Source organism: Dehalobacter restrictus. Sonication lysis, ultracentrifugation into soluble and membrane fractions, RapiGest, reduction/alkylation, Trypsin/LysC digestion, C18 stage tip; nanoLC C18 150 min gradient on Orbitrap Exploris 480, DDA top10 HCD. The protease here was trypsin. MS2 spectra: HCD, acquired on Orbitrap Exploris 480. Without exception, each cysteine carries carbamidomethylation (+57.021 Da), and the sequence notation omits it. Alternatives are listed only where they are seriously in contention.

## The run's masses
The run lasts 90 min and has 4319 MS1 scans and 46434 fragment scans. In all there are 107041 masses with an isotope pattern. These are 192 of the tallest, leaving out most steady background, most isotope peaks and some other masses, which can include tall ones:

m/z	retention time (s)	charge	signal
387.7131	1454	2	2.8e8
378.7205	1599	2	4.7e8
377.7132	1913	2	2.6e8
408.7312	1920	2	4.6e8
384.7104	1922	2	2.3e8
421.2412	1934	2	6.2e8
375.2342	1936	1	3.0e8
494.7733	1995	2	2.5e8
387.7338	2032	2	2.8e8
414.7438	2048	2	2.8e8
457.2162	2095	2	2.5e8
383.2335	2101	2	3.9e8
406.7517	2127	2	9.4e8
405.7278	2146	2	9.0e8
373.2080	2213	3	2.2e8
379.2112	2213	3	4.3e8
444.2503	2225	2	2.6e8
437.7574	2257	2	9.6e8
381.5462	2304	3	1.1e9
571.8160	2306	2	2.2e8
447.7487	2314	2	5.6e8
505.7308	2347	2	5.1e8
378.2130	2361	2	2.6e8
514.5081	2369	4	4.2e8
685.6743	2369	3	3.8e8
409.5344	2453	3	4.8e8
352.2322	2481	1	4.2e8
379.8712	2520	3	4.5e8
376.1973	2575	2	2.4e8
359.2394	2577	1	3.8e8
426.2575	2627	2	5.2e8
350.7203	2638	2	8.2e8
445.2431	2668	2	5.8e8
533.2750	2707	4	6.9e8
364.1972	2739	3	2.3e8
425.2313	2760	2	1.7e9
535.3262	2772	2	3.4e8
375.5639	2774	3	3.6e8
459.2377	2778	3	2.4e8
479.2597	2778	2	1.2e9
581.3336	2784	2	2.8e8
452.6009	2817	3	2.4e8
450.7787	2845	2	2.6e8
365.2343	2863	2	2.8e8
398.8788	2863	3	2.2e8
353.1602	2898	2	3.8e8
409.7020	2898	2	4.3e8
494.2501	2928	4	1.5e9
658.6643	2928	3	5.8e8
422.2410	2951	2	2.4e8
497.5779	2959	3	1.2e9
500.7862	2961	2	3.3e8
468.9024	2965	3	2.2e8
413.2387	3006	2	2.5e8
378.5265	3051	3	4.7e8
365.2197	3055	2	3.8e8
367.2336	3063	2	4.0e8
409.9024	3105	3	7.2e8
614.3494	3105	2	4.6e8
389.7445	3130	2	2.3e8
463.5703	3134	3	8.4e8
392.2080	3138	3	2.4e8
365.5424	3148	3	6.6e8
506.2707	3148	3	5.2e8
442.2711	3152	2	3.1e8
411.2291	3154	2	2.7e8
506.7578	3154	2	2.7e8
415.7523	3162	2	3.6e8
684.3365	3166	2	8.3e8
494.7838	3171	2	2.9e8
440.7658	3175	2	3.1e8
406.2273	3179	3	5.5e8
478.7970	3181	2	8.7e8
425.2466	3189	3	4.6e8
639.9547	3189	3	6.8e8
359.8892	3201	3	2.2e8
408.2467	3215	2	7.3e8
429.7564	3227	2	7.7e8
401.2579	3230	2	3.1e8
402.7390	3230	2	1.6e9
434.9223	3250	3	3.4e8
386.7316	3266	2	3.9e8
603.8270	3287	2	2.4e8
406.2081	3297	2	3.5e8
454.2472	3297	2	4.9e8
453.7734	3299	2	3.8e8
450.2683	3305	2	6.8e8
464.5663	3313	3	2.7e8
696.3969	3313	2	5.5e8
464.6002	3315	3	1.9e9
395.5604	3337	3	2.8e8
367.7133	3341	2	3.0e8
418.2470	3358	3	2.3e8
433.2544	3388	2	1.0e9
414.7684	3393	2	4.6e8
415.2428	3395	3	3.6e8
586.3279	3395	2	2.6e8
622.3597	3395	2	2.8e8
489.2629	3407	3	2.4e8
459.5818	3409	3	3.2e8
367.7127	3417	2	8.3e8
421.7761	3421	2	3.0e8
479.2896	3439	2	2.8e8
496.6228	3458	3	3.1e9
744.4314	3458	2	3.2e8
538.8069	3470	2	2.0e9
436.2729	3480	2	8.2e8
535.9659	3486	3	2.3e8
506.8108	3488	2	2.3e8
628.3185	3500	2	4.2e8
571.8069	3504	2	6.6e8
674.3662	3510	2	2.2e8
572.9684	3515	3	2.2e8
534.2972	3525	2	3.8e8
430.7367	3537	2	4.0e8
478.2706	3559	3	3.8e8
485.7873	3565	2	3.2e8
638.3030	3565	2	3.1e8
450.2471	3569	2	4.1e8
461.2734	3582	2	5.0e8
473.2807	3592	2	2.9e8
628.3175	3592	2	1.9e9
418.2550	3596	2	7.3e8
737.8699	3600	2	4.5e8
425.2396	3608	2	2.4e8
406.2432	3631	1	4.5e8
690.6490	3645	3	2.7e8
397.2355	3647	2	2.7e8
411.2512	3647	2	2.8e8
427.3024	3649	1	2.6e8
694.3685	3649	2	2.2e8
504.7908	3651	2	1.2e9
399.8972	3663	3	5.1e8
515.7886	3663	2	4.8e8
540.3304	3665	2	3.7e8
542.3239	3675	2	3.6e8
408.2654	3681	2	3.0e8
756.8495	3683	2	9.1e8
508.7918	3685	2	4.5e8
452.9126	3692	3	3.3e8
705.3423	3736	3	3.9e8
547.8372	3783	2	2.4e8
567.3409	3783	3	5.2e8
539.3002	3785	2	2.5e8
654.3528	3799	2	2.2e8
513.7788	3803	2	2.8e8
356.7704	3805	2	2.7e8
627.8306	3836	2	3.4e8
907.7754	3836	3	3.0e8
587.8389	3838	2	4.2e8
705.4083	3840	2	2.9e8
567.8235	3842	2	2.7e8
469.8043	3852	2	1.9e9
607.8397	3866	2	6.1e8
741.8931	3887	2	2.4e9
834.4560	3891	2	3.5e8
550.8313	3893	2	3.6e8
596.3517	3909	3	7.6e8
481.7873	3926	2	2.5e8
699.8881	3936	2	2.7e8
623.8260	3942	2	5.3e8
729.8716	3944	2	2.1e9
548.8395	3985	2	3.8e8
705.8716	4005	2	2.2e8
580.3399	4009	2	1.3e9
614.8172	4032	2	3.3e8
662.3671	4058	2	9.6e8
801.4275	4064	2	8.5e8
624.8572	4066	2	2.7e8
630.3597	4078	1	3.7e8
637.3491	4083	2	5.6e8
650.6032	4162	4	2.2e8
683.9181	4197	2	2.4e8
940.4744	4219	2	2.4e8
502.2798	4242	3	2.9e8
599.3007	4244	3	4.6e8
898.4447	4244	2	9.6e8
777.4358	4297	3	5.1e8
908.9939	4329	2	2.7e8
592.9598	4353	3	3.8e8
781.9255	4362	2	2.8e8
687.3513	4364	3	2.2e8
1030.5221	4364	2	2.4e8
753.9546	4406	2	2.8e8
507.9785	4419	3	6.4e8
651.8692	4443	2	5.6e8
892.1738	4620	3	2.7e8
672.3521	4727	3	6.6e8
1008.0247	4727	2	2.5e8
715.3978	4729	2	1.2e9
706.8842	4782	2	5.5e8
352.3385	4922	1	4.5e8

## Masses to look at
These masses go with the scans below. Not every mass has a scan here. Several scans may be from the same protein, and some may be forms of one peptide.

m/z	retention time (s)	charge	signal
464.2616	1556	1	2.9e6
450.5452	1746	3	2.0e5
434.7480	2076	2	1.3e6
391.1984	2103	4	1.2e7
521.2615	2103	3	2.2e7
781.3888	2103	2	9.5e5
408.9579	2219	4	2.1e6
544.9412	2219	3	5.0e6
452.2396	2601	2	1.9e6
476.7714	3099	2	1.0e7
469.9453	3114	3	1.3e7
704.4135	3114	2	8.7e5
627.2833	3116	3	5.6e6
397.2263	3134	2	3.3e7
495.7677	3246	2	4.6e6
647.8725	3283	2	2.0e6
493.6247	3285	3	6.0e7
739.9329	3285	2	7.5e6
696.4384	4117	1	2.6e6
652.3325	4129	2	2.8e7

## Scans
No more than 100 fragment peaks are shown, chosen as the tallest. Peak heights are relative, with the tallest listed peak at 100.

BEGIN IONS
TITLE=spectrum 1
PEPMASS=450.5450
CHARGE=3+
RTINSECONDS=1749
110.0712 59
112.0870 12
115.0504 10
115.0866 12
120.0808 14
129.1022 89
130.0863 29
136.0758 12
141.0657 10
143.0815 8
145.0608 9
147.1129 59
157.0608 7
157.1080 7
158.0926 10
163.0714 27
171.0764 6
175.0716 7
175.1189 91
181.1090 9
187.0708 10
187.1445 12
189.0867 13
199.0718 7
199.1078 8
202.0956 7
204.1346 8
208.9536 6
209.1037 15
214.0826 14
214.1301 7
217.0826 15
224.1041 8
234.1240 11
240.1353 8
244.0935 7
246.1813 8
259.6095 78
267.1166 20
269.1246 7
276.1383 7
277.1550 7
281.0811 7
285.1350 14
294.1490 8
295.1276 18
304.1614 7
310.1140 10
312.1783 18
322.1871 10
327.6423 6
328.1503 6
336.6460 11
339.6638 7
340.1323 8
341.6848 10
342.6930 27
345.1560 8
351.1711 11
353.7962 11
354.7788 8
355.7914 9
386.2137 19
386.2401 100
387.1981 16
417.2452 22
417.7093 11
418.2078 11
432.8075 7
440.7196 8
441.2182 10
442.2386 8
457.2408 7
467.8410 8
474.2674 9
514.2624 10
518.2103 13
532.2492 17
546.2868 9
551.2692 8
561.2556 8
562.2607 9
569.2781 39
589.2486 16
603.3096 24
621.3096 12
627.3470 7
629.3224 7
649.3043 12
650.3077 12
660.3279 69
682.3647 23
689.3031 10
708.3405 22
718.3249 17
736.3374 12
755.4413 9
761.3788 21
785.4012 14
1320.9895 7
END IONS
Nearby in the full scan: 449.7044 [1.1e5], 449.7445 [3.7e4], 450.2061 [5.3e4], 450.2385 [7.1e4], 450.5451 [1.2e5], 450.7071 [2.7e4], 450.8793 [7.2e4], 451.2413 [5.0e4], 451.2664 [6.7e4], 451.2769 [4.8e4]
Top candidate: HAHGDATGGEIER (99%)
Marked peaks:
* 110.0712 = imm. H
* 112.0870 = imm. R-NH3
* 157.1080 = y1-H2O
* 158.0926 = y1-NH3
* 175.1189 = y1
* 181.1090 = a2
* 202.0956 = b4++
* 209.1037 = b2
* 244.0935 = internal GDA
* 259.6095 = b5++
* 295.1276 = b6++
* 304.1614 = y2
* 310.1140 = internal HGD
* 328.1503 = b3-H2O
* 336.6460 = b7-H2O++
* 417.2452 = y3
* 518.2103 = b5
* 546.2868 = y4
* 561.2556 = a6
* 562.2607 = y11-H2O++
* 589.2486 = b6
* 603.3096 = y5
* 660.3279 = y6
* 761.3788 = y7

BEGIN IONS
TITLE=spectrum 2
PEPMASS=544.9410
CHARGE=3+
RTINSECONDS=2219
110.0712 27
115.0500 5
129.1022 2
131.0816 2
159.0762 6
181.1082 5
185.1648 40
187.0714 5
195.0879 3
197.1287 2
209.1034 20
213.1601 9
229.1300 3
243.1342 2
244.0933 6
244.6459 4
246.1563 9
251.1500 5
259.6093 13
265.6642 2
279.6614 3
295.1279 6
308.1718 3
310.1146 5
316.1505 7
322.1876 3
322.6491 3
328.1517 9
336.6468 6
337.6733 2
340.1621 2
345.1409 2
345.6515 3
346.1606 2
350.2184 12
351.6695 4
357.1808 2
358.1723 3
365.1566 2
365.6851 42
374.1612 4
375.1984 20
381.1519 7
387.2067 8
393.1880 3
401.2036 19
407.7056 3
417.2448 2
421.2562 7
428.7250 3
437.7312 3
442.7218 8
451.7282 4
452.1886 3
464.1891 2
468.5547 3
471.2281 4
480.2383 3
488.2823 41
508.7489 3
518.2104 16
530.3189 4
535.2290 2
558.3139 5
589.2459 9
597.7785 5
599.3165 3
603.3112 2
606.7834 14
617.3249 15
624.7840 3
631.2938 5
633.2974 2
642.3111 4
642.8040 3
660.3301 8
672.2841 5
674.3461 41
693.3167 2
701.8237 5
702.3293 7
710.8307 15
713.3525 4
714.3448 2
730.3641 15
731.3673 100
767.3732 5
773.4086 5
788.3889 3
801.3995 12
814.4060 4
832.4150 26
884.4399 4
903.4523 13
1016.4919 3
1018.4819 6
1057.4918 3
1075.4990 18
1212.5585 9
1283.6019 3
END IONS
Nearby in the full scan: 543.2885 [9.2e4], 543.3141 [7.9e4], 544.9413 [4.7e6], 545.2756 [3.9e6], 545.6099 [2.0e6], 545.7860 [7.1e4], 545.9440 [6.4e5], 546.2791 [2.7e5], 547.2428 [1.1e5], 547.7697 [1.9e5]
Top candidate: VLHAHGDATGGEIERA (99%)
Marked peaks:
* 110.0712 = imm. H
* 115.0500 = internal GG
* 131.0816 = internal TG-CO
* 159.0762 = internal TG
* 181.1082 = internal HA-CO
* 185.1648 = a2
* 187.0714 = internal DA
* 195.0879 = internal HG
* 209.1034 = internal HA
* 213.1601 = b2
* 229.1300 = y2-NH3
* 243.1342 = internal EI
* 244.0933 = internal GDA
* 244.6459 = y4++
* 246.1563 = y2
* 251.1500 = internal LH
* 279.6614 = b5++
* 308.1718 = b6++
* 310.1146 = internal HGD
* 322.1876 = internal LHA
* 337.6733 = y6++
* 345.1409 = internal GDAT
* 346.1606 = internal HAH
* 350.2184 = b3
* 357.1808 = y7-H2O++
* 358.1723 = y3-NH3
* 365.6851 = b7++
* 375.1984 = y3
* 381.1519 = internal AHGD
* 401.2036 = b8++
* 407.7056 = y8-H2O++
* 421.2562 = b4
* 442.7218 = b9-H2O++
* 451.7282 = b9++
* 471.2281 = b10-H2O++
* 480.2383 = b10++
* 488.2823 = y4
* 508.7489 = b11++
* 530.3189 = a5
* 558.3139 = b5
* 597.7785 = y12-H2O++
* 599.3165 = y5-H2O
* 606.7834 = y12++
* 617.3249 = y5
* 633.2974 = y13-H2O++
* 674.3461 = y6
* 701.8237 = y14-H2O++
* 702.3293 = y14-H2O++ isotope
* 710.8307 = y14++
* 713.3525 = y7-H2O
* 714.3448 = y7-NH3
* 730.3641 = b7
* 731.3673 = y7
* 767.3732 = y15++
* 773.4086 = a8
* 801.3995 = b8
* 814.4060 = y8-H2O
* 832.4150 = y8
* 884.4399 = b9-H2O
* 903.4523 = y9
* 1016.4919 = b11
* 1018.4819 = y10
* 1057.4918 = y11-H2O
* 1075.4990 = y11
* 1212.5585 = y12
* 1283.6019 = y13

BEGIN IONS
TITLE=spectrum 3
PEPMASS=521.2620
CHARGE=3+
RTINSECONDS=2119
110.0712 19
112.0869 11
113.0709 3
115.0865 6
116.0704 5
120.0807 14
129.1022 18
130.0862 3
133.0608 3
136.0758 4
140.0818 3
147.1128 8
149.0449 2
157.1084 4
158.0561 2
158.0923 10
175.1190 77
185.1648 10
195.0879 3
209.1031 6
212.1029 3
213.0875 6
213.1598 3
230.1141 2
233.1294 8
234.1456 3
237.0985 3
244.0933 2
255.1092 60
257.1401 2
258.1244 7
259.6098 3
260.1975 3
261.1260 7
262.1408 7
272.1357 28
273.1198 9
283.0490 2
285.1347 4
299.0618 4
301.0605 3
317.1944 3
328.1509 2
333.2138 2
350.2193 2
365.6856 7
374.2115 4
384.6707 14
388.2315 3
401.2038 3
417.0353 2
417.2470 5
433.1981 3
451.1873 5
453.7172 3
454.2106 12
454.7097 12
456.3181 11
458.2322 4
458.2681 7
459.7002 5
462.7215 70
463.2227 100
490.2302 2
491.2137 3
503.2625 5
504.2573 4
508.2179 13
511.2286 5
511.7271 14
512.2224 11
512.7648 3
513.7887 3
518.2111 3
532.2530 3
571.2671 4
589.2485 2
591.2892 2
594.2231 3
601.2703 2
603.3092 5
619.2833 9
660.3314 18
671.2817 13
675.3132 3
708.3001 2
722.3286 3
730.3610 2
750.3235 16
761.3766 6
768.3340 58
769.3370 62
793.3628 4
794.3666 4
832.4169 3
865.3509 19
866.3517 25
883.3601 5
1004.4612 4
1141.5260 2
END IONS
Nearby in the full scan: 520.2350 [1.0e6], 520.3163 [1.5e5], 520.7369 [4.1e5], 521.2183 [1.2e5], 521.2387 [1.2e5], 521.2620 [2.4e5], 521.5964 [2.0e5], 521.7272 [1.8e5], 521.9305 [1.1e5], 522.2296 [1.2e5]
Against scan 2, the neutral mass is about 71.04 Da lighter. Shared peaks include scan 2's b2, b3, b7, b7++ and b8++. Moved by the same mass: scan 2's y2 to 175.1190 (y1 here), y4 to 417.2470 (y3 here), y6 to 603.3092 (y5 here), y7 to 660.3314 (y6 here), y8 to 761.3766 (y7 here).
Top candidate: VLHAHGDATGGEIER (99%)
Marked peaks:
* 110.0712 = imm. H
* 112.0869 = imm. R-NH3
* 157.1084 = y1-H2O
* 158.0923 = y1-NH3
* 175.1190 = y1
* 185.1648 = a2
* 213.1598 = b2
* 350.2193 = b3
* 365.6856 = b7++
* 401.2038 = b8++
* 417.2470 = y3
* 571.2671 = y11++
* 603.3092 = y5
* 660.3314 = y6
* 675.3132 = y13++
* 730.3610 = b7
* 761.3766 = y7
* 832.4169 = y8
* 1004.4612 = y10
* 1141.5260 = y11
Further peaks fit a co-eluting peptide: DRPYSMDR, charge 2, m/z 520.24; its peaks: b2 272.1357, y4 508.2179, b4 532.2530, b5 619.2833, y5 671.2817, b6 750.3235, y6 768.3340, b7 865.3509

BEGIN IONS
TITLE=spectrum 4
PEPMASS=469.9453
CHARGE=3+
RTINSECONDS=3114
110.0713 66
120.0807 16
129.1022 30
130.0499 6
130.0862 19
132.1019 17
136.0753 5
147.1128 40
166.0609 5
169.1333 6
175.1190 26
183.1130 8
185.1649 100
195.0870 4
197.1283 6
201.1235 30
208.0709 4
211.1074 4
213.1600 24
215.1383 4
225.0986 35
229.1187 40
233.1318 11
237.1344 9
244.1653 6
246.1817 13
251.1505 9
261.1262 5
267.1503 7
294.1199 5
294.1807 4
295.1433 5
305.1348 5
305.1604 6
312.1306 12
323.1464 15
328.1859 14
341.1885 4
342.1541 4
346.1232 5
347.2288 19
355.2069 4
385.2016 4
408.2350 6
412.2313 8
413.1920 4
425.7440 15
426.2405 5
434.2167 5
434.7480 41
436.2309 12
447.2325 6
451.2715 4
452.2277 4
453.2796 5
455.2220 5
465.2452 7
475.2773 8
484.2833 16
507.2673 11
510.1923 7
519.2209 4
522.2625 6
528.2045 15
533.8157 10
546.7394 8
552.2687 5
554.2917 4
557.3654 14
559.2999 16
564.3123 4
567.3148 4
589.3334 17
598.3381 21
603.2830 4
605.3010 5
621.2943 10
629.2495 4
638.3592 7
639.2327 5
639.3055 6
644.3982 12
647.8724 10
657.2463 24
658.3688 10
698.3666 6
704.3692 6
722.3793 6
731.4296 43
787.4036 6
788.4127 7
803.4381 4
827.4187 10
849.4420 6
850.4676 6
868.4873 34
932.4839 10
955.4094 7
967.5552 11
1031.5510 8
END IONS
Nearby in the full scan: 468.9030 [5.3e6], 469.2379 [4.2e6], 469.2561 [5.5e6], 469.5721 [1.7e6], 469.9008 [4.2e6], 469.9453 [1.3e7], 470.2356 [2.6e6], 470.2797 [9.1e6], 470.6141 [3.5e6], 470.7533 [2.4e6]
Top candidate: LVEVVHSSPITVK (99%)
Marked peaks:
* 110.0713 = imm. H
* 129.1022 = y1-H2O
* 130.0862 = y1-NH3
* 147.1128 = y1
* 183.1130 = internal TV-H2O
* 185.1649 = a2
* 197.1283 = internal IT-H2O
* 201.1235 = internal TV
* 211.1074 = internal VE-H2O
* 213.1600 = b2
* 215.1383 = internal IT
* 225.0986 = internal HS
* 229.1187 = internal VE
* 237.1344 = internal VH
* 246.1817 = y2
* 294.1199 = internal HSS-H2O
* 312.1306 = internal HSS
* 328.1859 = internal VEV
* 347.2288 = y3
* 425.7440 = y8-H2O++
* 434.7480 = y8++
* 465.2452 = internal EVVH
* 475.2773 = y9-H2O++
* 484.2833 = y9++
* 533.8157 = y10++
* 557.3654 = y5
* 589.3334 = y11-H2O++
* 598.3381 = y11++
* 644.3982 = y6
* 647.8724 = y12++
* 731.4296 = y7
* 868.4873 = y8
* 967.5552 = y9

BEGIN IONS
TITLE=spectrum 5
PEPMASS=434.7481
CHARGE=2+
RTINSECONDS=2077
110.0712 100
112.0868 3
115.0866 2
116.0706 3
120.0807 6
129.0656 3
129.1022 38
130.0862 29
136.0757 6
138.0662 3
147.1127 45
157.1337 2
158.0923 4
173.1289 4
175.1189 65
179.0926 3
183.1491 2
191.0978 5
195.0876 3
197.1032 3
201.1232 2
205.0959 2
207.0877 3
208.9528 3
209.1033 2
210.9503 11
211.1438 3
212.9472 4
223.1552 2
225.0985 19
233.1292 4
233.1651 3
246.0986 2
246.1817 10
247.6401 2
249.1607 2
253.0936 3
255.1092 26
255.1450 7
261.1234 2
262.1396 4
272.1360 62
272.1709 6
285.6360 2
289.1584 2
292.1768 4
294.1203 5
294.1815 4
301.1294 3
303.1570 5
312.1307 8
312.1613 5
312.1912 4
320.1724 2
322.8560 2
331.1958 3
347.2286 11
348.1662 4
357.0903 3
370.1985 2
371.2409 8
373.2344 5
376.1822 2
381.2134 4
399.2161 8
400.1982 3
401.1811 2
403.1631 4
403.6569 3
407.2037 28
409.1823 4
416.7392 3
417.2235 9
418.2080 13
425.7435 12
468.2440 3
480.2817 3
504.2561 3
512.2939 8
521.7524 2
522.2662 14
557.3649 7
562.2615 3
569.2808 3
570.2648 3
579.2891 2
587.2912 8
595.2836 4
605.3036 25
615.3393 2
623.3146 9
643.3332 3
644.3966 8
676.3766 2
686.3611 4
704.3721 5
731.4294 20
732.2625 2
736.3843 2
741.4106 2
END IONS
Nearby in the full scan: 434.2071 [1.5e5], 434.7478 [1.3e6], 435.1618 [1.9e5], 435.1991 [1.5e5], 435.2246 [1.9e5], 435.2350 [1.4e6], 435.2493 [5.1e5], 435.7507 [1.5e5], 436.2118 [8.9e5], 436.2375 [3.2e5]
Against scan 4, this peptide measures about 539.33 Da lighter. The peaks in common include that scan's y1, y2, y3, y5, y6 and y7.
Top candidate: HSSPITVK (99%)
Marked peaks:
* 110.0712 = imm. H
* 129.1022 = y1-H2O
* 130.0862 = y1-NH3
* 147.1127 = y1
* 173.1289 = internal TV-CO
* 183.1491 = internal PI-CO
* 197.1032 = a2
* 201.1232 = internal TV
* 205.0959 = b4++
* 207.0877 = b2-H2O
* 211.1438 = internal PI
* 225.0985 = b2
* 246.1817 = y2
* 294.1203 = b3-H2O
* 294.1815 = internal PIT-H2O
* 303.1570 = b6-H2O++
* 312.1307 = b3
* 312.1613 = b6++
* 312.1912 = internal PIT
* 347.2286 = y3
* 409.1823 = b4
* 425.7435 = p-H2O++
* 504.2561 = b5-H2O
* 522.2662 = b5
* 557.3649 = y5
* 605.3036 = b6-H2O
* 623.3146 = b6
* 644.3966 = y6
* 704.3721 = b7-H2O
* 731.4294 = y7

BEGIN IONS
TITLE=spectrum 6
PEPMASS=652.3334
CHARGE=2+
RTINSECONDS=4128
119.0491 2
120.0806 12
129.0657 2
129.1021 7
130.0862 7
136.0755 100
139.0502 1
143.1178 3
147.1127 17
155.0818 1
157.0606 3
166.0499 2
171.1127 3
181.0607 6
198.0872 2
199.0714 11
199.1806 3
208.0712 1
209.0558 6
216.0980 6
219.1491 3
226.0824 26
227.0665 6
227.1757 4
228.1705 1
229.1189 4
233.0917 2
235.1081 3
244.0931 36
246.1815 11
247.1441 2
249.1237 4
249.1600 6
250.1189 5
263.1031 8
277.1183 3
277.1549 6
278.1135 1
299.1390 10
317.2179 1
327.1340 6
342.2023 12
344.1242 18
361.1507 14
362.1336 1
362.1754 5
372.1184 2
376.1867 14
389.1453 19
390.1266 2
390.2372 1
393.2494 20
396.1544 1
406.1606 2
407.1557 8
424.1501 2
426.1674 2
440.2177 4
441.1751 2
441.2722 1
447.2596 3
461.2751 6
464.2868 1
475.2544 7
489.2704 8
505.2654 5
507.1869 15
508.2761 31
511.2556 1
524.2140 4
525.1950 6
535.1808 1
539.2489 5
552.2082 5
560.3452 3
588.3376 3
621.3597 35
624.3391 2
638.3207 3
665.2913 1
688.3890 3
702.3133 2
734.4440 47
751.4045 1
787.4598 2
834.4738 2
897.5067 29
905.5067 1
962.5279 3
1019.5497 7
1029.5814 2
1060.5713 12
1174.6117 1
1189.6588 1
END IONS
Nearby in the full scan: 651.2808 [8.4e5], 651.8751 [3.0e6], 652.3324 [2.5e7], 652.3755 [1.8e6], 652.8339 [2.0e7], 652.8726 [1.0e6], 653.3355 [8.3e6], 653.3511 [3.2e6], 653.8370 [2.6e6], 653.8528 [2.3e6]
Top candidate: ENYYLIDFVK (99%)
Marked peaks:
* 120.0806 = imm. F
* 129.1021 = y1-H2O
* 130.0862 = y1-NH3
* 136.0755 = imm. Y
* 147.1127 = y1
* 199.1806 = internal LI-CO
* 216.0980 = a2
* 219.1491 = internal FV-CO
* 226.0824 = b2-H2O
* 227.0665 = b2-NH3
* 227.1757 = internal LI
* 228.1705 = y2-H2O
* 229.1189 = internal ID
* 235.1081 = internal DF-CO
* 244.0931 = b2
* 246.1815 = y2
* 247.1441 = internal FV
* 249.1600 = internal YL-CO
* 250.1189 = internal NY-CO
* 263.1031 = internal DF
* 277.1549 = internal YL
* 278.1135 = internal NY
* 299.1390 = internal YY-CO
* 327.1340 = internal YY
* 342.2023 = internal LID
* 376.1867 = internal IDF
* 389.1453 = b3-H2O
* 390.1266 = b3-NH3
* 390.2372 = internal YLI
* 393.2494 = y3
* 407.1557 = b3
* 440.2177 = internal YYL
* 441.1751 = internal NYY
* 475.2544 = internal IDFV
* 489.2704 = internal LIDF
* 505.2654 = internal YLID
* 508.2761 = y4
* 552.2082 = b4-H2O
* 621.3597 = y5
* 665.2913 = b5-H2O
* 734.4440 = y6
* 897.5067 = y7
* 1060.5713 = y8
* 1174.6117 = y9

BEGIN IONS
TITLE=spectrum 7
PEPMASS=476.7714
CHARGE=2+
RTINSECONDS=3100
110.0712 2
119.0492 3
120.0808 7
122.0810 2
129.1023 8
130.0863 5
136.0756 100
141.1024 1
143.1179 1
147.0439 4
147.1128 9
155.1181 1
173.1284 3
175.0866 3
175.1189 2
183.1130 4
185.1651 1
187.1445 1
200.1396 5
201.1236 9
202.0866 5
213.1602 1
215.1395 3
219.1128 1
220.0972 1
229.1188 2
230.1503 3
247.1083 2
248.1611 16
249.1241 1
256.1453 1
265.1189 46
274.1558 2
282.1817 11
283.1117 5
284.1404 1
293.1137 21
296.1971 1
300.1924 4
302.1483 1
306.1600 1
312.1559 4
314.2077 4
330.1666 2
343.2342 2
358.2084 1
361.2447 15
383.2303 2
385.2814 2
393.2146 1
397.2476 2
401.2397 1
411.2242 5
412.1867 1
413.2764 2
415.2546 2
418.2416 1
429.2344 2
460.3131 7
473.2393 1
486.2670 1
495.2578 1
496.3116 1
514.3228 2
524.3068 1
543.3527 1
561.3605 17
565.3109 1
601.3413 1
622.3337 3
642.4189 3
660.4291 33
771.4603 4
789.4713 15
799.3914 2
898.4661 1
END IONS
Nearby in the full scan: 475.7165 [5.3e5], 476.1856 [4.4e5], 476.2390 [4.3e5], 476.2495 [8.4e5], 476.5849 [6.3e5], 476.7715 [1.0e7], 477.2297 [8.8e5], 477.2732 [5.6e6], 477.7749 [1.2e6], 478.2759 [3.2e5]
Top candidate: YEVTVLTK (99%)
Marked peaks:
* 129.1023 = y1-H2O
* 130.0863 = y1-NH3
* 136.0756 = imm. Y
* 147.1128 = y1
* 173.1284 = internal VT-CO
* 183.1130 = internal VT-H2O
* 185.1651 = internal VL-CO
* 187.1445 = internal LT-CO
* 201.1236 = internal VT
* 213.1602 = internal VL
* 215.1395 = internal LT
* 229.1188 = internal EV
* 230.1503 = y2-H2O
* 248.1611 = y2
* 265.1189 = a2
* 282.1817 = internal VTV-H2O
* 293.1137 = b2
* 296.1971 = internal TVL-H2O
* 300.1924 = internal VTV
* 314.2077 = internal TVL
* 343.2342 = y3-H2O
* 361.2447 = y3
* 413.2764 = internal VTVL
* 415.2546 = internal TVLT
* 429.2344 = internal EVTV
* 460.3131 = y4
* 543.3527 = y5-H2O
* 561.3605 = y5
* 642.4189 = y6-H2O
* 660.4291 = y6
* 771.4603 = y7-H2O
* 789.4713 = y7
Further peaks fit a co-eluting peptide: ESLGFVSGR, charge 2, m/z 476.25; its peaks: y1 175.1189, b3 330.1666, y4 418.2416, y5 565.3109, y6 622.3337

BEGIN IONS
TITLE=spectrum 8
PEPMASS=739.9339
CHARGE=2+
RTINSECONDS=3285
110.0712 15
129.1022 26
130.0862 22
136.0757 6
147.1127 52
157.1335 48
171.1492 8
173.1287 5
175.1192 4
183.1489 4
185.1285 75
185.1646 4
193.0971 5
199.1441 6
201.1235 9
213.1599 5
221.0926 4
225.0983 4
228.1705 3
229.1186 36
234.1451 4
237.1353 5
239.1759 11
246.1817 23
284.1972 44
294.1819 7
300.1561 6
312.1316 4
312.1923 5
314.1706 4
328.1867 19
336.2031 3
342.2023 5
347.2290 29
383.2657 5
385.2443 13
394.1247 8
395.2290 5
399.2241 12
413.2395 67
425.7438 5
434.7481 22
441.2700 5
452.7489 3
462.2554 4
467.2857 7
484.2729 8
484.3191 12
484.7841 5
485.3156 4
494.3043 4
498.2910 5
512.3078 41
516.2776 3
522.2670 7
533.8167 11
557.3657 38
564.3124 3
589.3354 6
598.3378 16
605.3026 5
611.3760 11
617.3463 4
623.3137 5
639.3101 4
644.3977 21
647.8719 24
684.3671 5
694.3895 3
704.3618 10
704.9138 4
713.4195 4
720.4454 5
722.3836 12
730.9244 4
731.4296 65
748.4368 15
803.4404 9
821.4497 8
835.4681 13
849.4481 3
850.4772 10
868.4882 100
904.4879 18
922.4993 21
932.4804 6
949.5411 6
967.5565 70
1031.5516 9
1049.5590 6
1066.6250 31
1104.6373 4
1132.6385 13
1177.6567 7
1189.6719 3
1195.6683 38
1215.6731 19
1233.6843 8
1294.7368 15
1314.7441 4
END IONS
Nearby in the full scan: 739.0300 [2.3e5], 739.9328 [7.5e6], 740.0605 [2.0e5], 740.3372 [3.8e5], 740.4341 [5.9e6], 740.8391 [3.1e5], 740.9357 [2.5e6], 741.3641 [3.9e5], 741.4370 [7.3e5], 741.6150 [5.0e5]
Against scan 4, this peptide measures about 71.04 Da heavier. The peaks in common include scan 4's y6, y7, y8, y8++, y9, y10++, y11++ and y12++. Moved by the same mass: scan 4's b2 to 284.1972 (b3 here).
Top candidate: ALVEVVHSSPITVK (99%)
Marked peaks:
* 110.0712 = imm. H
* 129.1022 = y1-H2O
* 130.0862 = y1-NH3
* 147.1127 = y1
* 157.1335 = a2
* 171.1492 = internal VV-CO
* 173.1287 = internal TV-CO
* 185.1285 = b2
* 185.1646 = internal LV-CO
* 199.1441 = internal VV
* 201.1235 = internal TV
* 213.1599 = internal LV
* 225.0983 = internal HS
* 228.1705 = y2-H2O
* 229.1186 = internal VE
* 237.1353 = internal VH
* 246.1817 = y2
* 284.1972 = b3
* 294.1819 = internal PIT-H2O
* 312.1316 = internal HSS
* 312.1923 = internal PIT
* 328.1867 = internal VEV
* 336.2031 = internal VVH
* 342.2023 = internal LVE
* 347.2290 = y3
* 385.2443 = a4
* 395.2290 = b4-H2O
* 399.2241 = internal SPIT
* 413.2395 = b4
* 425.7438 = y8-H2O++
* 434.7481 = y8++
* 441.2700 = internal LVEV
* 452.7489 = b9-H2O++
* 512.3078 = b5
* 533.8167 = y10++
* 557.3657 = y5
* 589.3354 = y11-H2O++
* 598.3378 = y11++
* 611.3760 = b6
* 617.3463 = b12++
* 644.3977 = y6
* 647.8719 = y12++
* 713.4195 = y7-H2O
* 720.4454 = a7
* 730.9244 = p-H2O++
* 731.4296 = y7
* 748.4368 = b7
* 835.4681 = b8
* 850.4772 = y8-H2O
* 868.4882 = y8
* 904.4879 = b9-H2O
* 922.4993 = b9
* 949.5411 = y9-H2O
* 967.5565 = y9
* 1066.6250 = y10
* 1104.6373 = a11
* 1132.6385 = b11
* 1177.6567 = y11-H2O
* 1195.6683 = y11
* 1215.6731 = b12-H2O
* 1233.6843 = b12
* 1294.7368 = y12
* 1314.7441 = b13-H2O

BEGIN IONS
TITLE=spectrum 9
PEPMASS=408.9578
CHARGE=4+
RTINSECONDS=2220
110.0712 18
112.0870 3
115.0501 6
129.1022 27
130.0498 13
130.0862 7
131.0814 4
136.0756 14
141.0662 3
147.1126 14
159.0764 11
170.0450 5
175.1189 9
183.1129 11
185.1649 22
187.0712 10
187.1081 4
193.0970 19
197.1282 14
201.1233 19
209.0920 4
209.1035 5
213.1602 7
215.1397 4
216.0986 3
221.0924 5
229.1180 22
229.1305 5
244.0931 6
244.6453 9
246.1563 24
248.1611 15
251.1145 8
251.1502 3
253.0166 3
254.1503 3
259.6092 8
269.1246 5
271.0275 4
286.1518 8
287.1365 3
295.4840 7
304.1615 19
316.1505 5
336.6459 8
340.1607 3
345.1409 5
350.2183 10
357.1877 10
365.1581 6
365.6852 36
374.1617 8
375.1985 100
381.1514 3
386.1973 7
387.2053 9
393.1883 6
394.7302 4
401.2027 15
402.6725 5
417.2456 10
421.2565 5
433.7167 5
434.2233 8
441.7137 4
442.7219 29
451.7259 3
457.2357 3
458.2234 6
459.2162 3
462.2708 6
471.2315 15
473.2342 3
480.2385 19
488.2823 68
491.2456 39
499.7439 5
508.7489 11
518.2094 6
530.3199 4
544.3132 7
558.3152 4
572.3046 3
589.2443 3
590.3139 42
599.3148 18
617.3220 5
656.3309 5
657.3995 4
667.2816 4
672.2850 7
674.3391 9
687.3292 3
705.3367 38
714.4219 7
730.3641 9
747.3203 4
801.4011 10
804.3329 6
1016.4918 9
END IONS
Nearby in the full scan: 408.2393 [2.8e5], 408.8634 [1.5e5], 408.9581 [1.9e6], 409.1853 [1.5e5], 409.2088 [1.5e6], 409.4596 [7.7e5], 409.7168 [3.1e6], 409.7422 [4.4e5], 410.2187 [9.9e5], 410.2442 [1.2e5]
The same neutral mass as scan 2, in a different charge state and at about the same time. Shared peaks include that scan's b10++, b11, b11++, y2, y3, y4, y4++ and y5.
Top candidate: VLHAHGDATGGEIERA (99%)
Marked peaks:
* 110.0712 = imm. H
* 112.0870 = imm. R-NH3
* 115.0501 = internal GG
* 131.0814 = internal TG-CO
* 141.0662 = internal TG-H2O
* 159.0764 = internal TG
* 185.1649 = a2
* 187.0712 = internal DA
* 209.1035 = internal HA
* 213.1602 = b2
* 216.0986 = internal TGG
* 229.1305 = y2-NH3
* 244.0931 = internal GDA
* 244.6453 = y4++
* 246.1563 = y2
* 251.1502 = internal LH
* 286.1518 = internal ER
* 287.1365 = internal ATGG
* 345.1409 = internal GDAT
* 350.2183 = b3
* 357.1877 = y3-H2O
* 365.6852 = b7++
* 375.1985 = y3
* 381.1514 = internal AHGD
* 401.2027 = b8++
* 421.2565 = b4
* 442.7219 = b9-H2O++
* 451.7259 = b9++
* 471.2315 = b10-H2O++
* 480.2385 = b10++
* 488.2823 = y4
* 499.7439 = b11-H2O++
* 508.7489 = b11++
* 530.3199 = a5
* 558.3152 = b5
* 599.3148 = y5-H2O
* 617.3220 = y5
* 656.3309 = y6-H2O
* 730.3641 = b7
* 801.4011 = b8
* 1016.4918 = b11

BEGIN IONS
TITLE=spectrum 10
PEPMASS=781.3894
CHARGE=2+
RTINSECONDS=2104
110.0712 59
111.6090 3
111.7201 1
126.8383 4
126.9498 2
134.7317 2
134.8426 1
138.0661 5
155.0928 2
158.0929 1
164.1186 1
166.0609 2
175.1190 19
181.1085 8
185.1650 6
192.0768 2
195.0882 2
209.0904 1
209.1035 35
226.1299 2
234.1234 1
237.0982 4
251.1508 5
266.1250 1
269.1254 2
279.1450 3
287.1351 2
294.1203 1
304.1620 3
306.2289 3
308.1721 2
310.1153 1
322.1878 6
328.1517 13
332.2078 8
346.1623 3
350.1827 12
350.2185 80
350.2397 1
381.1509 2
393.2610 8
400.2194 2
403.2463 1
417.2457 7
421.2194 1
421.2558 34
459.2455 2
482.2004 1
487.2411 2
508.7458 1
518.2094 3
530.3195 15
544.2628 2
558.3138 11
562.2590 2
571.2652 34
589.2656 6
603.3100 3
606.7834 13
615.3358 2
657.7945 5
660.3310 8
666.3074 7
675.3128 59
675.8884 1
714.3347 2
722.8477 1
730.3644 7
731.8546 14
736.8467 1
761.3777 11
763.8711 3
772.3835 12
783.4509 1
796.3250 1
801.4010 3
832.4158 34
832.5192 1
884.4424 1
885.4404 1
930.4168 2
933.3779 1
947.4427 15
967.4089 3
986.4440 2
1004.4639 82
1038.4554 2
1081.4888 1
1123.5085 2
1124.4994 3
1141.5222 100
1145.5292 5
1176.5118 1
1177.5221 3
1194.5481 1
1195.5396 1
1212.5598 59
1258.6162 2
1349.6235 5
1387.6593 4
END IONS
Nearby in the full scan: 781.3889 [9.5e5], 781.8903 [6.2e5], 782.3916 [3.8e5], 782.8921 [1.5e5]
The same neutral mass as scan 3, at another charge and at about the same time. Shared peaks include scan 3's y5, y6, y7, y8, y10, y11, y11++ and y13++.
Top candidate: VLHAHGDATGGEIER (99%)
Marked peaks:
* 110.0712 = imm. H
* 158.0929 = y1-NH3
* 175.1190 = y1
* 181.1085 = internal HA-CO
* 185.1650 = a2
* 195.0882 = internal HG
* 209.1035 = internal HA
* 251.1508 = internal LH
* 266.1250 = internal AHG
* 287.1351 = y2-NH3
* 304.1620 = y2
* 310.1153 = internal HGD
* 322.1878 = internal LHA
* 332.2078 = b3-H2O
* 346.1623 = internal HAH
* 350.2185 = b3
* 381.1509 = internal AHGD
* 393.2610 = a4
* 400.2194 = y3-NH3
* 403.2463 = b4-H2O
* 417.2457 = y3
* 421.2558 = b4
* 459.2455 = internal LHAH
* 508.7458 = b11++
* 530.3195 = a5
* 558.3138 = b5
* 562.2590 = y11-H2O++
* 571.2652 = y11++
* 603.3100 = y5
* 606.7834 = y12++
* 615.3358 = b6
* 660.3310 = y6
* 666.3074 = y13-H2O++
* 675.3128 = y13++
* 722.8477 = y14-H2O++
* 730.3644 = b7
* 731.8546 = y14++
* 761.3777 = y7
* 772.3835 = p-H2O++
* 801.4010 = b8
* 832.4158 = y8
* 884.4424 = b9-H2O
* 930.4168 = y9-NH3
* 947.4427 = y9
* 986.4440 = y10-H2O
* 1004.4639 = y10
* 1123.5085 = y11-H2O
* 1124.4994 = y11-NH3
* 1141.5222 = y11
* 1145.5292 = b12
* 1194.5481 = y12-H2O
* 1195.5396 = y12-NH3
* 1212.5598 = y12
* 1258.6162 = b13
* 1349.6235 = y13
* 1387.6593 = b14

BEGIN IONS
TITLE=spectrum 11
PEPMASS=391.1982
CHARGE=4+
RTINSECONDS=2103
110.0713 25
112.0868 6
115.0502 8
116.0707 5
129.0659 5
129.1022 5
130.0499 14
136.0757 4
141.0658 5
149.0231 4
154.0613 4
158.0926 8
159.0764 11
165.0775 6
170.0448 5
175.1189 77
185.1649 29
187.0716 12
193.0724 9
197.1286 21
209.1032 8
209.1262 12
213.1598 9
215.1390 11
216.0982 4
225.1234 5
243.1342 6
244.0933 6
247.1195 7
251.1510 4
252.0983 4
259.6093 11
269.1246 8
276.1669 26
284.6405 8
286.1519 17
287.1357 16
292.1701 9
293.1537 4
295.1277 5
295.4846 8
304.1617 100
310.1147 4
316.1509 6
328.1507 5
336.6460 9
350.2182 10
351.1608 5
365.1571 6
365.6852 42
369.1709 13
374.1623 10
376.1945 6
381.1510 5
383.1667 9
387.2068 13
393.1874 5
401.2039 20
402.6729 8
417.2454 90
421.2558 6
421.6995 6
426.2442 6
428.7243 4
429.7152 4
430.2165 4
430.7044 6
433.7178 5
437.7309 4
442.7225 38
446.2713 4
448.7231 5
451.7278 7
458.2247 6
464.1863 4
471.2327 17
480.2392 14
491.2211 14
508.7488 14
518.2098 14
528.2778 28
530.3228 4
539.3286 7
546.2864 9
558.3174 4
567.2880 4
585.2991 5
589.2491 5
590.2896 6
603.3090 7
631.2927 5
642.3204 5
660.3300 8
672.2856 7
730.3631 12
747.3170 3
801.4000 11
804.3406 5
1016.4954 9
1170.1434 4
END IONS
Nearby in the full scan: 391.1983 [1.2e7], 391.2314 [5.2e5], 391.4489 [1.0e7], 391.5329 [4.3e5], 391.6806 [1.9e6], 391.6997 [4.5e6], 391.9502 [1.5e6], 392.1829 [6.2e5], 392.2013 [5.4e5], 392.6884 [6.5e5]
Same neutral mass as scan 3, at another charge and at about the same time. Recurring here: that scan's b3, b7, b7++, b8++, y1, y3, y5 and y6.
Top candidate: VLHAHGDATGGEIER (99%)
Marked peaks:
* 110.0713 = imm. H
* 112.0868 = imm. R-NH3
* 115.0502 = internal GG
* 141.0658 = internal TG-H2O
* 158.0926 = y1-NH3
* 159.0764 = internal TG
* 175.1189 = y1
* 185.1649 = a2
* 187.0716 = internal DA
* 209.1032 = internal HA
* 209.1262 = y3++
* 213.1598 = b2
* 215.1390 = internal EI-CO
* 216.0982 = internal TGG
* 225.1234 = internal EI-H2O
* 243.1342 = internal EI
* 244.0933 = internal GDA
* 251.1510 = internal LH
* 286.1519 = y2-H2O
* 287.1357 = y2-NH3
* 293.1537 = y5-H2O++
* 304.1617 = y2
* 310.1147 = internal HGD
* 350.2182 = b3
* 365.6852 = b7++
* 381.1510 = internal AHGD
* 401.2039 = b8++
* 417.2454 = y3
* 421.2558 = b4
* 442.7225 = b9-H2O++
* 451.7278 = b9++
* 471.2327 = b10-H2O++
* 480.2392 = b10++
* 508.7488 = b11++
* 528.2778 = y4-H2O
* 530.3228 = a5
* 546.2864 = y4
* 558.3174 = b5
* 585.2991 = y5-H2O
* 603.3090 = y5
* 642.3204 = y6-H2O
* 660.3300 = y6
* 730.3631 = b7
* 801.4000 = b8
* 1016.4954 = b11

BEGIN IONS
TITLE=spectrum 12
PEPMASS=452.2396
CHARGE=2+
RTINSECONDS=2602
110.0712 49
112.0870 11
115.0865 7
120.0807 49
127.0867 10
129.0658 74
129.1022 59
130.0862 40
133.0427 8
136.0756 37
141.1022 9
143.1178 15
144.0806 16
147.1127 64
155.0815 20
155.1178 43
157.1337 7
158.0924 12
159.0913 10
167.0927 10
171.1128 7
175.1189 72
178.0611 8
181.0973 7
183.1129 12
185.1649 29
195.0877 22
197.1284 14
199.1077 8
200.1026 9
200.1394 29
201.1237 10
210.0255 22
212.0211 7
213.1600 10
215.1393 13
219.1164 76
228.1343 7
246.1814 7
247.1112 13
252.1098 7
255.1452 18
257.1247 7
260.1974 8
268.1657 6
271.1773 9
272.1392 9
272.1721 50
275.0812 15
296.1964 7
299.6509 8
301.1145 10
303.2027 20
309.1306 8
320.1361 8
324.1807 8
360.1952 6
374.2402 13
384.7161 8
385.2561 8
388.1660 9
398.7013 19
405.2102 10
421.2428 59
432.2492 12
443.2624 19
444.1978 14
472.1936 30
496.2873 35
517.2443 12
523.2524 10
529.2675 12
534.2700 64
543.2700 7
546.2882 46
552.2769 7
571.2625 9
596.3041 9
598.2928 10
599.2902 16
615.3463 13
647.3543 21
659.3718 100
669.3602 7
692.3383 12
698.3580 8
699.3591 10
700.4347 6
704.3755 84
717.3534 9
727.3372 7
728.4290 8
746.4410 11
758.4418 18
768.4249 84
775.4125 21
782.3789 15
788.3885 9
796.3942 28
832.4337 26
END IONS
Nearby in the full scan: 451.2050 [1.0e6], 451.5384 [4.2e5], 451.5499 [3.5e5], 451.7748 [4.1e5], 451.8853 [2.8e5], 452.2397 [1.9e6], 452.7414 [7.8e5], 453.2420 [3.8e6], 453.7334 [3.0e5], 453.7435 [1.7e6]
Top candidate: AGAGLCNLK (99%)
Marked peaks:
* 129.0658 = b2
* 129.1022 = y1-H2O
* 130.0862 = y1-NH3
* 133.0427 = imm. C(cam)
* 147.1127 = y1
* 200.1026 = b3
* 257.1247 = b4
* 260.1974 = y2
* 324.1807 = y5++
* 374.2402 = y3
* 388.1660 = internal LCN
* 517.2443 = y4-NH3
* 534.2700 = y4
* 647.3543 = y5
* 704.3755 = y6
* 775.4125 = y7
* 832.4337 = y8

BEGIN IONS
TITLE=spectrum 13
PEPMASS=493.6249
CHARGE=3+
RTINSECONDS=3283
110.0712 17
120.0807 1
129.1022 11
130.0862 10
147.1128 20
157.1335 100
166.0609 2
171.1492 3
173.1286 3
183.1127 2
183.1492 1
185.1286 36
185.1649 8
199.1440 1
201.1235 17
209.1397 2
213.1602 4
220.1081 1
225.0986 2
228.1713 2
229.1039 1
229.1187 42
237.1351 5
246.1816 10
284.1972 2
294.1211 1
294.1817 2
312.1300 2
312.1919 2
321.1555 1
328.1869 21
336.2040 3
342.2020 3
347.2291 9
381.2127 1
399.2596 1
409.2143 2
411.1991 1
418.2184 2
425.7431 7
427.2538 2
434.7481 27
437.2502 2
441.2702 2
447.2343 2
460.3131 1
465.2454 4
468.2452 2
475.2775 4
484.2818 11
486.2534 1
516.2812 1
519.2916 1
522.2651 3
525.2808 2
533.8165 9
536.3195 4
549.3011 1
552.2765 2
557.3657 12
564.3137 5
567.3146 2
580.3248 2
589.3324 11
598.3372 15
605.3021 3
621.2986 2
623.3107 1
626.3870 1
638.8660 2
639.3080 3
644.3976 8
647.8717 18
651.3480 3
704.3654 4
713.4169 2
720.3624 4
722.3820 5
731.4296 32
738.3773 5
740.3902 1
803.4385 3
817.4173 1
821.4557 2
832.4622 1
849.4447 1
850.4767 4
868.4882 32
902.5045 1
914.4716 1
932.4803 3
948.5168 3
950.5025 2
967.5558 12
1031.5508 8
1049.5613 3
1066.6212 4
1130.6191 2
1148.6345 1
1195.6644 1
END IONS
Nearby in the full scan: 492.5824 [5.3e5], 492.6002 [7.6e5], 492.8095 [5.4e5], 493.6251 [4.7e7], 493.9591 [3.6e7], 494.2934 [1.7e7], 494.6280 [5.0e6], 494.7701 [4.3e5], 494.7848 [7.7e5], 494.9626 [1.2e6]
Same neutral mass as scan 8, in a different charge state and at about the same time. The peaks in common include scan 8's y8, y8++, y9, y10, y10++, y11, y11++ and y12++.
Top candidate: ALVEVVHSSPITVK (99%)
Marked peaks:
* 110.0712 = imm. H
* 129.1022 = y1-H2O
* 130.0862 = y1-NH3
* 147.1128 = y1
* 157.1335 = a2
* 171.1492 = internal VV-CO
* 173.1286 = internal TV-CO
* 183.1127 = internal TV-H2O
* 185.1286 = b2
* 185.1649 = internal LV-CO
* 199.1440 = internal VV
* 201.1235 = internal TV
* 209.1397 = internal VH-CO
* 213.1602 = internal LV
* 225.0986 = internal HS
* 228.1713 = y2-H2O
* 229.1187 = internal VE
* 237.1351 = internal VH
* 246.1816 = y2
* 284.1972 = b3
* 294.1211 = internal HSS-H2O
* 294.1817 = internal PIT-H2O
* 312.1300 = internal HSS
* 312.1919 = internal PIT
* 328.1869 = internal VEV
* 336.2040 = internal VVH
* 342.2020 = internal LVE
* 347.2291 = y3
* 411.1991 = internal VHSS
* 425.7431 = y8-H2O++
* 427.2538 = internal VEVV
* 434.7481 = y8++
* 441.2702 = internal LVEV
* 460.3131 = y4
* 465.2454 = internal EVVH
* 475.2775 = y9-H2O++
* 484.2818 = y9++
* 533.8165 = y10++
* 557.3657 = y5
* 589.3324 = y11-H2O++
* 598.3372 = y11++
* 626.3870 = y6-H2O
* 638.8660 = y12-H2O++
* 644.3976 = y6
* 647.8717 = y12++
* 713.4169 = y7-H2O
* 731.4296 = y7
* 850.4767 = y8-H2O
* 868.4882 = y8
* 967.5558 = y9
* 1066.6212 = y10
* 1195.6644 = y11

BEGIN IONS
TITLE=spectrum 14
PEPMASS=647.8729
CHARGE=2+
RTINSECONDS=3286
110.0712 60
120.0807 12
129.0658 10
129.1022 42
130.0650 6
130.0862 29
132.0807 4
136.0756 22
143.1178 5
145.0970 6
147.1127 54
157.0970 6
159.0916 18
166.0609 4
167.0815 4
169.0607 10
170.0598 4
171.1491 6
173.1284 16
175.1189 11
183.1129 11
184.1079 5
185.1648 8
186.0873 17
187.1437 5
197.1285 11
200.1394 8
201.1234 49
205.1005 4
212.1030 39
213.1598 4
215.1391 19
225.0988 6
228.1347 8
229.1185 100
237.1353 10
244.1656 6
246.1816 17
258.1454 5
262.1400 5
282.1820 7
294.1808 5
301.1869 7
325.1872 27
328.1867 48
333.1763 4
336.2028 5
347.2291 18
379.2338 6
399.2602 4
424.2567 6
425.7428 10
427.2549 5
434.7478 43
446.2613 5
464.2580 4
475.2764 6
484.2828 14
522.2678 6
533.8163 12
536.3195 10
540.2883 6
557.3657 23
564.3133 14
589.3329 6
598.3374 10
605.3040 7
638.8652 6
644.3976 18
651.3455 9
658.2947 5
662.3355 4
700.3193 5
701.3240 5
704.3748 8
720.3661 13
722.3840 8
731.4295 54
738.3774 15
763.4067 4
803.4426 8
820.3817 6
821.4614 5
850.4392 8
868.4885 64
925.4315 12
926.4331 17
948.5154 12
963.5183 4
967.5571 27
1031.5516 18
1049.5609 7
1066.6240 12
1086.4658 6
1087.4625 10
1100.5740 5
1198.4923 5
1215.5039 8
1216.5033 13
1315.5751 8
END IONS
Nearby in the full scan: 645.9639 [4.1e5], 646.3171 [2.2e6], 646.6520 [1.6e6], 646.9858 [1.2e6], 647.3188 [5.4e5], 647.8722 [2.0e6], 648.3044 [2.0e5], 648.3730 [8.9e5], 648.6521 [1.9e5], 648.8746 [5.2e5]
Against scan 4, this peptide measures about 113.08 Da lighter. Shared peaks include scan 4's y6, y7, y8, y8++, y9, y9++, y10++ and y11++.
Top candidate: VEVVHSSPITVK (99%)
Marked peaks:
* 110.0712 = imm. H
* 129.1022 = y1-H2O
* 130.0862 = y1-NH3
* 147.1127 = y1
* 187.1437 = internal IT-CO
* 197.1285 = internal IT-H2O
* 201.1234 = a2
* 215.1391 = internal IT
* 225.0988 = internal HS
* 229.1185 = b2
* 237.1353 = internal VH
* 246.1816 = y2
* 328.1867 = b3
* 336.2028 = internal VVH
* 347.2291 = y3
* 399.2602 = a4
* 425.7428 = y8-H2O++
* 427.2549 = b4
* 434.7478 = y8++
* 475.2764 = y9-H2O++
* 484.2828 = y9++
* 533.8163 = y10++
* 536.3195 = a5
* 557.3657 = y5
* 564.3133 = b5
* 589.3329 = y11-H2O++
* 598.3374 = y11++
* 638.8652 = p-H2O++
* 644.3976 = y6
* 651.3455 = b6
* 720.3661 = b7-H2O
* 731.4295 = y7
* 738.3774 = b7
* 868.4885 = y8
* 948.5154 = b9
* 967.5571 = y9
* 1031.5516 = b10-H2O
* 1049.5609 = b10
* 1066.6240 = y10

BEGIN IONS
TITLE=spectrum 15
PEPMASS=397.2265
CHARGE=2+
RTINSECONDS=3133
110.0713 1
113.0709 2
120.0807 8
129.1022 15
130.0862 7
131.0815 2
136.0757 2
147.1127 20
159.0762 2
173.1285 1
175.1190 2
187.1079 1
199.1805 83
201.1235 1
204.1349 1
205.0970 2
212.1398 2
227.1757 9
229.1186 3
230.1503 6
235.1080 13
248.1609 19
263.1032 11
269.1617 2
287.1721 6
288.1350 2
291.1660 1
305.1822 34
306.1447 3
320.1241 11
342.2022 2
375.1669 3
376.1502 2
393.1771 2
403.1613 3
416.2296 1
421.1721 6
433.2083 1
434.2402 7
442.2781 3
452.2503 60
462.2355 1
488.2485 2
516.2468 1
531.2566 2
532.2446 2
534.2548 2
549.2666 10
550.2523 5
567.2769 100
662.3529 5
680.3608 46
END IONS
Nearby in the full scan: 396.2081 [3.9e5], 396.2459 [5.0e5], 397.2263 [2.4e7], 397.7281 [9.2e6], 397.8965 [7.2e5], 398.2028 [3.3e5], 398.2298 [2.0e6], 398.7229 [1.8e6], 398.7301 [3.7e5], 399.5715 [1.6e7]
Top candidate: LIDFGTK (99%)
Marked peaks:
* 120.0807 = imm. F
* 129.1022 = y1-H2O
* 130.0862 = y1-NH3
* 131.0815 = internal GT-CO
* 147.1127 = y1
* 159.0762 = internal GT
* 199.1805 = a2
* 201.1235 = internal ID-CO
* 205.0970 = internal FG
* 227.1757 = b2
* 229.1186 = internal ID
* 230.1503 = y2-H2O
* 235.1080 = internal DF-CO
* 248.1609 = y2
* 263.1032 = internal DF
* 287.1721 = y3-H2O
* 288.1350 = internal FGT-H2O
* 305.1822 = y3
* 306.1447 = internal FGT
* 320.1241 = internal DFG
* 342.2022 = b3
* 421.1721 = internal DFGT
* 433.2083 = internal IDFG
* 434.2402 = y4-H2O
* 452.2503 = y4
* 549.2666 = y5-H2O
* 550.2523 = y5-NH3
* 567.2769 = y5
* 662.3529 = y6-H2O
* 680.3608 = y6

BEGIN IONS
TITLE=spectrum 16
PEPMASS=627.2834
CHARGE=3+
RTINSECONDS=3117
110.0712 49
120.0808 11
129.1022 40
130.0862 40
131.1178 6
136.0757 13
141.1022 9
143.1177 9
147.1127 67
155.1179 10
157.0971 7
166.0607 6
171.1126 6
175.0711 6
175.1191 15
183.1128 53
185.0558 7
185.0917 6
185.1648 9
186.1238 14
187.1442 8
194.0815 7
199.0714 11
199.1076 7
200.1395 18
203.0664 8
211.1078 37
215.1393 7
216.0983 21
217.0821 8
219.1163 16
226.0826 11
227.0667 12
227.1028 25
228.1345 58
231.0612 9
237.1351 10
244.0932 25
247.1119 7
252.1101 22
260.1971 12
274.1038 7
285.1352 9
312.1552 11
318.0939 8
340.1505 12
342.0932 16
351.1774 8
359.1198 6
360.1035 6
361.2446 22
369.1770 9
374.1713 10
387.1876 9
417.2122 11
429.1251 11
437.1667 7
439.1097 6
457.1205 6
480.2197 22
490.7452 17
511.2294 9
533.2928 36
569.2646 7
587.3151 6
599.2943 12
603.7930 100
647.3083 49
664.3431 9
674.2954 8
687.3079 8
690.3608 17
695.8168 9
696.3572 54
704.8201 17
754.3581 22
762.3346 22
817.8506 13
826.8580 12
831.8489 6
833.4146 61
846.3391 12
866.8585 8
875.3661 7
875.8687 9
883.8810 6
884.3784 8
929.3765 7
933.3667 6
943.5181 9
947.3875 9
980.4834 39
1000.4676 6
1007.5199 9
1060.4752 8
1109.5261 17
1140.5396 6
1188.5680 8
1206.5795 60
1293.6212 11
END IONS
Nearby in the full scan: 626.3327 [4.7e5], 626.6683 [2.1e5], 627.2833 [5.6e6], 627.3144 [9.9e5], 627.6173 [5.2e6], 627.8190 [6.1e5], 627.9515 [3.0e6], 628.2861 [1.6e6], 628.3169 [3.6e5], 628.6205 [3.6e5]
Top candidate: LNEDDSPEFHYGDTIK (99%)
Marked peaks:
* 110.0712 = imm. H
* 120.0808 = imm. F
* 129.1022 = y1-H2O
* 130.0862 = y1-NH3
* 136.0757 = imm. Y
* 147.1127 = y1
* 157.0971 = internal SP-CO
* 175.0711 = internal DS-CO
* 185.0558 = internal DS-H2O
* 185.0917 = internal SP
* 187.1442 = internal TI-CO
* 199.0714 = internal DT-H2O
* 199.1076 = internal PE-CO
* 200.1395 = a2
* 203.0664 = internal DS
* 211.1078 = b2-NH3
* 215.1393 = internal TI
* 216.0983 = internal NE-CO
* 217.0821 = internal DT
* 226.0826 = internal NE-H2O
* 227.1028 = internal PE
* 228.1345 = b2
* 231.0612 = internal DD
* 244.0932 = internal NE
* 260.1971 = y2
* 274.1038 = internal GDT
* 285.1352 = internal FH
* 318.0939 = internal DDS
* 340.1505 = b3-NH3
* 342.0932 = internal EDD-H2O
* 359.1198 = internal NED
* 360.1035 = internal EDD
* 361.2446 = y3
* 374.1713 = internal PEF
* 387.1876 = internal GDTI
* 417.2122 = y7++
* 437.1667 = internal YGDT
* 490.7452 = y8++
* 511.2294 = internal PEFH
* 533.2928 = y5
* 603.7930 = y10++
* 647.3083 = y11++
* 674.2954 = internal PEFHY
* 695.8168 = y12-H2O++
* 696.3572 = y6
* 704.8201 = y12++
* 762.3346 = y13++
* 817.8506 = y14-H2O++
* 826.8580 = y14++
* 833.4146 = y7
* 875.3661 = y15-NH3++
* 875.8687 = y15-NH3++ isotope
* 883.8810 = y15++
* 884.3784 = y15++ isotope
* 980.4834 = y8
* 1109.5261 = y9
* 1188.5680 = y10-H2O
* 1206.5795 = y10
* 1293.6212 = y11

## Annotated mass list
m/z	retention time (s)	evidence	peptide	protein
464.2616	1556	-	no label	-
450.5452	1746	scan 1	HAHGDATGGEIER	nadB
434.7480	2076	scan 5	HSSPITVK	nadB
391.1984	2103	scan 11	VLHAHGDATGGEIER	nadB
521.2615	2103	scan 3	VLHAHGDATGGEIER	nadB
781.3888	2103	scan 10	VLHAHGDATGGEIER	nadB
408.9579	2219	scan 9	VLHAHGDATGGEIERA	nadB
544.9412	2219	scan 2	VLHAHGDATGGEIERA	nadB
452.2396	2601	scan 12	AGAGLCNLK	nadB
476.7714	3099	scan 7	YEVTVLTK	nadB
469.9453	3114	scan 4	LVEVVHSSPITVK	nadB
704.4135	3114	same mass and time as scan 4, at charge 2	LVEVVHSSPITVK	nadB
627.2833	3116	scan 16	LNEDDSPEFHYGDTIK	nadB
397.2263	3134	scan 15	LIDFGTK	nadB
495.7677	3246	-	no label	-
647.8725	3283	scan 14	VEVVHSSPITVK	nadB
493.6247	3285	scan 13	ALVEVVHSSPITVK	nadB
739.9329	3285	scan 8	ALVEVVHSSPITVK	nadB
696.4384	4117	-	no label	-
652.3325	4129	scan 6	ENYYLIDFVK	nadB

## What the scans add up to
- Scans 1, 2, 3, 4, 5, 6, 7, 8, 9, 10, 11, 12, 13, 14, 15 and 16: 12 peptides of L-aspartate oxidase (nadB, A0A857DDT2). These scans cover residues 42-49, 68-92, 108-114 and 135-173 of its 537 residues.